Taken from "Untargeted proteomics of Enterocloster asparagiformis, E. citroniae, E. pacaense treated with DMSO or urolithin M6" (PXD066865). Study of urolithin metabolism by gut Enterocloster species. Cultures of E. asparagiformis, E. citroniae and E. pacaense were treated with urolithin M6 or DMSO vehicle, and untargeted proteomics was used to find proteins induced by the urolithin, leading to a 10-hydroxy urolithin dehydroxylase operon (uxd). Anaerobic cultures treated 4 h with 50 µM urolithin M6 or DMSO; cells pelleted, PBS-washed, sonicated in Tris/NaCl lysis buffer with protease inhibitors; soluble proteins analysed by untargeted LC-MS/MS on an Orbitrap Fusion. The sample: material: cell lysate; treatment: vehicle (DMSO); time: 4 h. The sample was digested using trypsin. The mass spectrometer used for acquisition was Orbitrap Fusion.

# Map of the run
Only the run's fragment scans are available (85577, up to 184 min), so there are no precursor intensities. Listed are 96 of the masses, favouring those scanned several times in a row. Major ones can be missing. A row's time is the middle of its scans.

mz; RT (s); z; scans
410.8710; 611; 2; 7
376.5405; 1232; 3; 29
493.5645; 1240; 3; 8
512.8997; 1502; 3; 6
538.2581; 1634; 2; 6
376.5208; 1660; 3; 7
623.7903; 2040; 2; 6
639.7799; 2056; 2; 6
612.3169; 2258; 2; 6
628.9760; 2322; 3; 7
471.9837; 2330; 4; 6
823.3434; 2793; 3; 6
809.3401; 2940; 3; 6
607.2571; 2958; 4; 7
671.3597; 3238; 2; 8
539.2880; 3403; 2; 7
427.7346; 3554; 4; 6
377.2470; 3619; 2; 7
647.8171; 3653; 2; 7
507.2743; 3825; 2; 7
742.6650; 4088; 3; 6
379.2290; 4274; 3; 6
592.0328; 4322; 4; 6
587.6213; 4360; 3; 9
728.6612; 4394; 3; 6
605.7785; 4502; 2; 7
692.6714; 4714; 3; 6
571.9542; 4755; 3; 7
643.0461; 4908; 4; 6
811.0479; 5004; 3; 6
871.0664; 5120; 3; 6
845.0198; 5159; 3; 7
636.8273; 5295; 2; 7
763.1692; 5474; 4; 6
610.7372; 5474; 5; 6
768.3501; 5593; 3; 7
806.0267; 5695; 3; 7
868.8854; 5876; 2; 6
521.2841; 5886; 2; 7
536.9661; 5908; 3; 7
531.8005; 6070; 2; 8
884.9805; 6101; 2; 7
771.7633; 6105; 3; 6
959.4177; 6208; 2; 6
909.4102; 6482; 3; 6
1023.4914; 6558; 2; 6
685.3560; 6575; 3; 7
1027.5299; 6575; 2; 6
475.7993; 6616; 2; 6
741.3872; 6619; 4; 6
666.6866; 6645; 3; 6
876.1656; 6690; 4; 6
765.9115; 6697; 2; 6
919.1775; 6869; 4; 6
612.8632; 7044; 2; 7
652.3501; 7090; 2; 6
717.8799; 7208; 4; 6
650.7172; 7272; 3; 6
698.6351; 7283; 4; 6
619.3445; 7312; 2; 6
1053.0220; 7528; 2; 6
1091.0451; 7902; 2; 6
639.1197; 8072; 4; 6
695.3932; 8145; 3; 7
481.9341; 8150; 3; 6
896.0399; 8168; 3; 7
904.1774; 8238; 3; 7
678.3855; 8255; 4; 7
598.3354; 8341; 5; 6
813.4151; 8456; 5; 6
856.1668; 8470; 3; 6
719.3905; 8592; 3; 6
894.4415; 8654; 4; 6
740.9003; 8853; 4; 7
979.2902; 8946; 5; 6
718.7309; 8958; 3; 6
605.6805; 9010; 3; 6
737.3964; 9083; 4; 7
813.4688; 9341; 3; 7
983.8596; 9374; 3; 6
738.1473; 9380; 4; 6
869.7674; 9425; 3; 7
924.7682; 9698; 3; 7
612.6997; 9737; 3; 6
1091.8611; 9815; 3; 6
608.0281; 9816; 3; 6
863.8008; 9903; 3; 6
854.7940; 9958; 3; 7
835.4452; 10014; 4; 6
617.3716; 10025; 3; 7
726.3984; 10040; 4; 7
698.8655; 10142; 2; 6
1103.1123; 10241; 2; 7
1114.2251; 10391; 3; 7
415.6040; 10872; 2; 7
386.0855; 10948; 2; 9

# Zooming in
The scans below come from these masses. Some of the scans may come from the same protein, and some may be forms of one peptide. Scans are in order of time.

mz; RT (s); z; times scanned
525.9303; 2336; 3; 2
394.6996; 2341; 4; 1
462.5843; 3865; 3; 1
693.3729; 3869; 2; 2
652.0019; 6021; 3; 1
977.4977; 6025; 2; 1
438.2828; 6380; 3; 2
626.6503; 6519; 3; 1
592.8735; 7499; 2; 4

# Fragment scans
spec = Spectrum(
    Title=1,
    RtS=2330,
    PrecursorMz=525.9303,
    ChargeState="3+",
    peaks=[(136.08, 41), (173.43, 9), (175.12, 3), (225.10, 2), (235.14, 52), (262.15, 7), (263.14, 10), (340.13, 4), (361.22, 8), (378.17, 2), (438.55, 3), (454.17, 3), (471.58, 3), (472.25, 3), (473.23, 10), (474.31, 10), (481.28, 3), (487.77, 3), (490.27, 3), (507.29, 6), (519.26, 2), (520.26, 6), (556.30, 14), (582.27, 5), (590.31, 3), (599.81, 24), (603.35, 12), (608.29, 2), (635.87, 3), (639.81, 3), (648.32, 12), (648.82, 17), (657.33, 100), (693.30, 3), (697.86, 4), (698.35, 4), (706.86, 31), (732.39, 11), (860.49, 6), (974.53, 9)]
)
What each peak is:
136.08,imm(Y)
175.12,y1
225.10,int. SH
235.14,a2
262.15,y2
263.14,b2
340.13,int. DSH
361.22,y3
378.17,b3
438.55,y11^3
454.17,int. DSHN
471.58,y12^3
474.31,y4
487.77,y8^2
520.26,precursor-NH3^3
556.30,y9^2
599.81,y10^2
603.35,y5
608.29,b10^2
648.32,y11-H2O^2
648.82,b11-H2O^2
657.33,y11^2
697.86,y12-H2O^2
698.35,y12-NH3^2
706.86,y12^2
732.39,y6
860.49,y7
974.53,y8
Proposed peptide: YVDSHNKEELVSR
Certainty: 0.99

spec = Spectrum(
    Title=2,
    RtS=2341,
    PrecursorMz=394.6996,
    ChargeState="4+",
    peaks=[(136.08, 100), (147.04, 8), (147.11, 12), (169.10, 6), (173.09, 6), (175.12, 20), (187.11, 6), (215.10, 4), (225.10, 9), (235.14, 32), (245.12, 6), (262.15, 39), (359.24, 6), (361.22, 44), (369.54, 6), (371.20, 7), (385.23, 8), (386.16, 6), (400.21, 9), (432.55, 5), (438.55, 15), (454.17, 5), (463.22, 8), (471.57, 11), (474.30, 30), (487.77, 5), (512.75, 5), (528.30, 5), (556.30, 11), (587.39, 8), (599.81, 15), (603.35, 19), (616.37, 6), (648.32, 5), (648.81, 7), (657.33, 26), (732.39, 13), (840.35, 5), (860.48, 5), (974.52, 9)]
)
The same neutral mass as scan 1, in a different charge state and at about the same time. Recurring here: that scan's y7, y8, y8^2, y9^2, y10^2, y11^2, y11^3 and y12^3.
What each peak is:
136.08,imm(Y)
169.10,int. VS-H2O
175.12,y1
187.11,int. VS
215.10,int. VD
225.10,int. SH
235.14,a2
262.15,y2
361.22,y3
371.20,y9^3
400.21,y10^3
438.55,y11^3
454.17,int. DSHN
471.57,y12^3
474.30,y4
487.77,y8^2
556.30,y9^2
599.81,y10^2
603.35,y5
648.32,y11-H2O^2
648.81,b11-H2O^2
657.33,y11^2
732.39,y6
860.48,y7
974.52,y8
Proposed peptide: YVDSHNKEELVSR
Certainty: 0.99

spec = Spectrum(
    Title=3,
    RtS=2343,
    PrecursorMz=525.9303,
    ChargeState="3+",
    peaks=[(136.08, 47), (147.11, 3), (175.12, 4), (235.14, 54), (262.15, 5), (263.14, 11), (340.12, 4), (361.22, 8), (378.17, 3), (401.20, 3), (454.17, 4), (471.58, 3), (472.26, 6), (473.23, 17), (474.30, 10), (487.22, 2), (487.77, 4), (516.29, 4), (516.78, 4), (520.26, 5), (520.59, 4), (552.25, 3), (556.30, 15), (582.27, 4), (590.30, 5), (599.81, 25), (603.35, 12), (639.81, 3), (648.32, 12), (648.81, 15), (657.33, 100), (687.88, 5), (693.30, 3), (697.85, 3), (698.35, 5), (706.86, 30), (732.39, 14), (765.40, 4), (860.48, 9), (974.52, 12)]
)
The same precursor as scan 1 and at about the same time. Shared peaks include scan 1's y7, y8, y8^2, y9^2, y10^2, y11^2, y12^2 and y12^3.
What each peak is:
136.08,imm(Y)
175.12,y1
235.14,a2
262.15,y2
263.14,b2
340.12,int. DSH
361.22,y3
378.17,b3
454.17,int. DSHN
471.58,y12^3
474.30,y4
487.22,b8^2
487.77,y8^2
520.26,precursor-NH3^3
556.30,y9^2
599.81,y10^2
603.35,y5
648.32,y11-H2O^2
648.81,b11-H2O^2
657.33,y11^2
697.85,y12-H2O^2
698.35,y12-NH3^2
706.86,y12^2
732.39,y6
860.48,y7
974.52,y8
Proposed peptide: YVDSHNKEELVSR
Certainty: 0.99

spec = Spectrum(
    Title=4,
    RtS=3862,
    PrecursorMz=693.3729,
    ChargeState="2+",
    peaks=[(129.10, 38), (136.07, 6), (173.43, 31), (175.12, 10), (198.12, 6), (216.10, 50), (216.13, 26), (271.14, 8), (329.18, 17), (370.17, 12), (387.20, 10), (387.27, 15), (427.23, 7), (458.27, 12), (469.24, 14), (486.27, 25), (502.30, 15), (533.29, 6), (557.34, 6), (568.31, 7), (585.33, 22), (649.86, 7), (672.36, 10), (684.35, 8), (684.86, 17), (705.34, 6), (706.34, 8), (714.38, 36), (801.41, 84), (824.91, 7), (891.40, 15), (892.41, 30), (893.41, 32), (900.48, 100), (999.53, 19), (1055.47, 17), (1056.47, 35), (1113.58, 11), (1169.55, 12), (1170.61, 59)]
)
What each peak is:
175.12,y1
198.12,b2-H2O
216.13,b2
271.14,int. GNV
370.17,b4-NH3
387.20,b4
387.27,y3
458.27,a5
469.24,b5-NH3
486.27,b5
502.30,y4
557.34,a6
568.31,b6-NH3
585.33,b6
649.86,y12^2
672.36,b7
684.86,precursor-NH3^2
714.38,y6
801.41,y7
900.48,y8
999.53,y9
1113.58,y10
1170.61,y11
Proposed peptide: SKGNVVSPDDLVR
Certainty: 0.99

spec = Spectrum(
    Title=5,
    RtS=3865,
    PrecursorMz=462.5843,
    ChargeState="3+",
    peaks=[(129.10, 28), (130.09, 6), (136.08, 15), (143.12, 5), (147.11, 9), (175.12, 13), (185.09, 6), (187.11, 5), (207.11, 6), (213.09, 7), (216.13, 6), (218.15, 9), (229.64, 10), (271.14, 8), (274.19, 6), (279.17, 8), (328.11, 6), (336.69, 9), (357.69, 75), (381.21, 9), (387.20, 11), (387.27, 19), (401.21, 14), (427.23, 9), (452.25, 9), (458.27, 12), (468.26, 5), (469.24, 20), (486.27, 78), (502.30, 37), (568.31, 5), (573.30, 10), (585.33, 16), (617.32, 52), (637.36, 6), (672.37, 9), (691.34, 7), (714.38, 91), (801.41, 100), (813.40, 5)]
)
The same neutral mass as scan 4, in a different charge state and at about the same time. Recurring here: scan 4's b5, b6, b7, y1, y3, y4, y6 and y7.
What each peak is:
175.12,y1
185.09,int. SP
187.11,int. VS
213.09,int. PD
216.13,b2
271.14,int. GNV
274.19,y2
328.11,int. PDD
336.69,b7^2
357.69,y6^2
387.20,b4
387.27,y3
401.21,y7^2
458.27,a5
468.26,b5-H2O
469.24,b5-NH3
486.27,b5
502.30,y4
568.31,b6-NH3
585.33,b6
617.32,y5
672.37,b7
714.38,y6
801.41,y7
Proposed peptide: SKGNVVSPDDLVR
Certainty: 0.99

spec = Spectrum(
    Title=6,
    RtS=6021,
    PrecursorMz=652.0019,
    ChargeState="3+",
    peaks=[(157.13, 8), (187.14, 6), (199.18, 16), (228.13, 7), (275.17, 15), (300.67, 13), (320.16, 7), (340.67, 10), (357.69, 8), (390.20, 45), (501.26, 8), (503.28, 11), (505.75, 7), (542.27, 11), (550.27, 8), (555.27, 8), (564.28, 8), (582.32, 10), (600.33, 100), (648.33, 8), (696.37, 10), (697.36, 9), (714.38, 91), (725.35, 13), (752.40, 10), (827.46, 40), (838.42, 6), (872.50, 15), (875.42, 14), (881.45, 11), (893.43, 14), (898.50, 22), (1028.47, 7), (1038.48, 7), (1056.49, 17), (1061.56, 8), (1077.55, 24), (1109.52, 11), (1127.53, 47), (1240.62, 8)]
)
What each peak is:
228.13,int. IN
275.17,y3
300.67,y6^2
357.69,y7^2
390.20,y4
501.26,b5
503.28,y5
555.27,b11-H2O^2
564.28,b11^2
600.33,y6
648.33,b6
697.36,y7-NH3
714.38,y7
827.46,y8
875.42,b9-H2O
893.43,b9
898.50,y9
1038.48,b10-H2O
1056.49,b10
1061.56,y10
1109.52,b11-H2O
1127.53,b11
1240.62,b12
Proposed peptide: DKTGVFTGSYAINPLN(deam)GAK
Certainty: 0.98

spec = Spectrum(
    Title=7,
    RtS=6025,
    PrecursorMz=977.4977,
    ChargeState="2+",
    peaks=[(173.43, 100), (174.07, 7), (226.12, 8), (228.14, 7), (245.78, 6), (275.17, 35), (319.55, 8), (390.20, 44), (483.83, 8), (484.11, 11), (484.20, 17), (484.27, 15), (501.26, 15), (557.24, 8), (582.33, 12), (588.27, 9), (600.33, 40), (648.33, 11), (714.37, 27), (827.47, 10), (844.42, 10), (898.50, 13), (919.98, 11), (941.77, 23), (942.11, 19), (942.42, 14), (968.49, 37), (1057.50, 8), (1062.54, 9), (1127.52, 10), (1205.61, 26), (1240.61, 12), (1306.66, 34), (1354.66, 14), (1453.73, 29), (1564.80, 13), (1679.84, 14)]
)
Same neutral mass as scan 6, at another charge and at about the same time. The peaks in common include scan 6's b6, b12, y3, y4, y6, y7, y8 and y9.
What each peak is:
226.12,b2-H2O
275.17,y3
390.20,y4
501.26,b5
600.33,y6
648.33,b6
714.37,y7
827.47,y8
898.50,y9
919.98,y18^2
968.49,precursor-H2O^2
1205.61,y12
1240.61,b12
1306.66,y13
1354.66,b13
1453.73,y14
1564.80,b15
1679.84,b16
Proposed peptide: DKTGVFTGSYAINPLN(deam)GAK
Certainty: 0.99

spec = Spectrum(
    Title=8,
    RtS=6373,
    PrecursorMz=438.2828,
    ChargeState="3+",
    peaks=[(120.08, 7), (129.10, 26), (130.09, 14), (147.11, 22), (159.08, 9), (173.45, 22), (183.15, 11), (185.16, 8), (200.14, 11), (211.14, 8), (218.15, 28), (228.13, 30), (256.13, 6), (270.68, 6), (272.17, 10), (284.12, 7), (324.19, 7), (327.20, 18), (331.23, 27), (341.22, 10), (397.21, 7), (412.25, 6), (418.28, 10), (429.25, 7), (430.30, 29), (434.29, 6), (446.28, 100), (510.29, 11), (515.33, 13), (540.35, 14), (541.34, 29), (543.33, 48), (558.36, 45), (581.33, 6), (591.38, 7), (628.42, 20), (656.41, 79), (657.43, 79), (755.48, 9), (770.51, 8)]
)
What each peak is:
120.08,imm(F)
129.10,y1-H2O
130.09,y1-NH3
147.11,y1
183.15,int. LP-CO
200.14,y2-H2O
211.14,int. LP
218.15,y2
228.13,int. VQ
272.17,b5^2
327.20,int. VQV
331.23,y3
341.22,int. IVQ
412.25,int. QVIA
418.28,a4
429.25,b4-NH3
430.30,y4
434.29,y8^2
446.28,b4
515.33,a5
541.34,y5-NH3
543.33,b5
558.36,y5
628.42,a6
656.41,b6
657.43,y6
755.48,b7
770.51,y7
Proposed peptide: KFGLPIVQVIAK
Certainty: 0.99

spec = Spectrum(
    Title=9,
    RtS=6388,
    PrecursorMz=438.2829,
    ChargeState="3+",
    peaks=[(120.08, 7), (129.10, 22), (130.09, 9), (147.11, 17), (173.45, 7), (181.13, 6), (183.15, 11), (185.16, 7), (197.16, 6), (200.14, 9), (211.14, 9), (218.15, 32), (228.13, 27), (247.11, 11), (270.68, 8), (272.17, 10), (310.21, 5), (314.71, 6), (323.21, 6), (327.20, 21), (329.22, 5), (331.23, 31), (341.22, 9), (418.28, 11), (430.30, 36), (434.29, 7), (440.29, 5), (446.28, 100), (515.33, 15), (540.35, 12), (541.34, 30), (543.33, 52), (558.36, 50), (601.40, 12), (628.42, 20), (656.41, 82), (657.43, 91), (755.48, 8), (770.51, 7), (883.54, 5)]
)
The same precursor as scan 8 and at about the same time. Shared peaks include scan 8's y1, y2, y3, y4, y5, y6, y7 and y8^2.
What each peak is:
120.08,imm(F)
129.10,y1-H2O
130.09,y1-NH3
147.11,y1
183.15,int. LP-CO
200.14,y2-H2O
211.14,int. LP
218.15,y2
228.13,int. VQ
272.17,b5^2
310.21,int. PIV
327.20,int. VQV
329.22,y6^2
331.23,y3
341.22,int. IVQ
418.28,a4
430.30,y4
434.29,y8^2
440.29,int. IVQV
446.28,b4
515.33,a5
541.34,y5-NH3
543.33,b5
558.36,y5
628.42,a6
656.41,b6
657.43,y6
755.48,b7
770.51,y7
883.54,b8
Proposed peptide: KFGLPIVQVIAK
Certainty: 0.99

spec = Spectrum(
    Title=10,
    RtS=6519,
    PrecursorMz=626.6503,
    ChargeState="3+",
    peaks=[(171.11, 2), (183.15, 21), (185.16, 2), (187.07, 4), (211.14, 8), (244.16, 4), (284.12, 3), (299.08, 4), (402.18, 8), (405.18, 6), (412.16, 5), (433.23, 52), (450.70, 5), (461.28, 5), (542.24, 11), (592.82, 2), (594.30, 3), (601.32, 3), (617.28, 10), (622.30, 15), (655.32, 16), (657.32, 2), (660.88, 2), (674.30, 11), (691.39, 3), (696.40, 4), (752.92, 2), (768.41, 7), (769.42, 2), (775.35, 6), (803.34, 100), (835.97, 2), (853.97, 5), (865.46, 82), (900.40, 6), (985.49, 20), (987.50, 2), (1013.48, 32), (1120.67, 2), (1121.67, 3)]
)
What each peak is:
183.15,int. PI-CO
187.07,int. GE
211.14,int. PI
244.16,y2
284.12,int. GEP
299.08,int. HC[+58.0055]
402.18,b6^2
405.18,y3
412.16,int. IHC[+58.0055]
433.23,y7^2
450.70,b7^2
461.28,int. PIIH
542.24,y4
594.30,y10-NH3^2
617.28,b4
622.30,int. PIIHC[+58.0055]
655.32,y5
674.30,b5
768.41,y6
775.35,a6
803.34,b6
865.46,y7
900.40,b7
985.49,a8
1013.48,b8
Proposed peptide: [-17.0265]-QRYWGEPIPIIHC[+58.0055]PK
Certainty: 0.90

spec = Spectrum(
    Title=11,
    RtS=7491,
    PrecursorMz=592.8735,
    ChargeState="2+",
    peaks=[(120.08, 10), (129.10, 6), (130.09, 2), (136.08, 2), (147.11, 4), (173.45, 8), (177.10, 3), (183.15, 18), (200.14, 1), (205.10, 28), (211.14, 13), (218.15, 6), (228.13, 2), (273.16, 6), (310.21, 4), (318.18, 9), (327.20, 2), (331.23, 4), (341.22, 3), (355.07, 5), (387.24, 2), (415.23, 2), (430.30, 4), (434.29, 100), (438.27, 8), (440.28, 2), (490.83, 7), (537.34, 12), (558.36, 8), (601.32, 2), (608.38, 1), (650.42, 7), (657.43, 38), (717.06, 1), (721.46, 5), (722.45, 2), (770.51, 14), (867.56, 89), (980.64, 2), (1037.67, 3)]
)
Relative to scan 8, the neutral mass is about 128.09 Da lighter. The peaks in common include that scan's y1, y2, y3, y4, y5, y6, y7 and y8^2. Shifted by that mass: scan 8's b4 to 318.18 (b3 here), b5 to 415.23 (b4 here).
What each peak is:
120.08,imm(F)
129.10,y1-H2O
130.09,y1-NH3
147.11,y1
177.10,a2
183.15,int. LP-CO
200.14,y2-H2O
205.10,b2
211.14,int. LP
218.15,y2
228.13,int. VQ
310.21,int. PIV
318.18,b3
327.20,int. VQV
331.23,y3
341.22,int. IVQ
387.24,a4
415.23,b4
430.30,y4
434.29,y8^2
438.27,int. PIVQ
440.28,int. IVQV
490.83,y9^2
537.34,int. PIVQV
558.36,y5
650.42,int. PIVQVI
657.43,y6
770.51,y7
867.56,y8
980.64,y9
1037.67,y10
Proposed peptide: FGLPIVQVIAK
Certainty: 0.99

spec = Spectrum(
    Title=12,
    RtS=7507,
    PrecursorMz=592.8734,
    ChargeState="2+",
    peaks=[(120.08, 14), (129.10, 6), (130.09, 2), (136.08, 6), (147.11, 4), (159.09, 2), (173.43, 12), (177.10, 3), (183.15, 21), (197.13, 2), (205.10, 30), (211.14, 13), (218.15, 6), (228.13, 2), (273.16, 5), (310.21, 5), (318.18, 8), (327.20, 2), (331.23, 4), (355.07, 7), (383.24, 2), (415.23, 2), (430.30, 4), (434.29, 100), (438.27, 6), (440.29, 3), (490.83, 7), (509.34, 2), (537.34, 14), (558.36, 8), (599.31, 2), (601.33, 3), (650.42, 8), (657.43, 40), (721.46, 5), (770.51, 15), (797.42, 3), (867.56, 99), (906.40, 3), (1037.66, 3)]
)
The same precursor as scan 11 and at about the same time. Shared peaks include that scan's y4, y5, y6, y7, y8, y8^2, y9^2 and y10.
What each peak is:
120.08,imm(F)
129.10,y1-H2O
130.09,y1-NH3
147.11,y1
177.10,a2
183.15,int. LP-CO
205.10,b2
211.14,int. LP
218.15,y2
228.13,int. VQ
310.21,int. PIV
318.18,b3
327.20,int. VQV
331.23,y3
415.23,b4
430.30,y4
434.29,y8^2
438.27,int. PIVQ
440.29,int. IVQV
490.83,y9^2
537.34,int. PIVQV
558.36,y5
650.42,int. PIVQVI
657.43,y6
770.51,y7
867.56,y8
1037.66,y10
Proposed peptide: FGLPIVQVIAK
Certainty: 0.99

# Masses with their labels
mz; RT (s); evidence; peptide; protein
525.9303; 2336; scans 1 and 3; YVDSHNKEELVSR; leuS
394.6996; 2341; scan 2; YVDSHNKEELVSR; leuS
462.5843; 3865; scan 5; SKGNVVSPDDLVR; leuS
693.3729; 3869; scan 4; SKGNVVSPDDLVR; leuS
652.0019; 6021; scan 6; DKTGVFTGSYAINPLN(deam)GAK; leuS
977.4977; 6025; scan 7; DKTGVFTGSYAINPLN(deam)GAK; leuS
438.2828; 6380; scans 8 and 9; KFGLPIVQVIAK; leuS
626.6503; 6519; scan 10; [-17.0265]-QRYWGEPIPIIHC[+58.0055]PK; leuS
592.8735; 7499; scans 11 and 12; FGLPIVQVIAK; leuS

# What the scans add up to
- Scans 1, 2, 3, 4, 5, 6, 7, 8, 9, 10, 11 and 12: 6 peptides of Leucine--tRNA ligase (leuS, A0ABV2FTY5, Enterocloster citroniae). These scans cover residues 298-316, 350-361, 424-438, 507-519 and 584-596 of its 804 residues.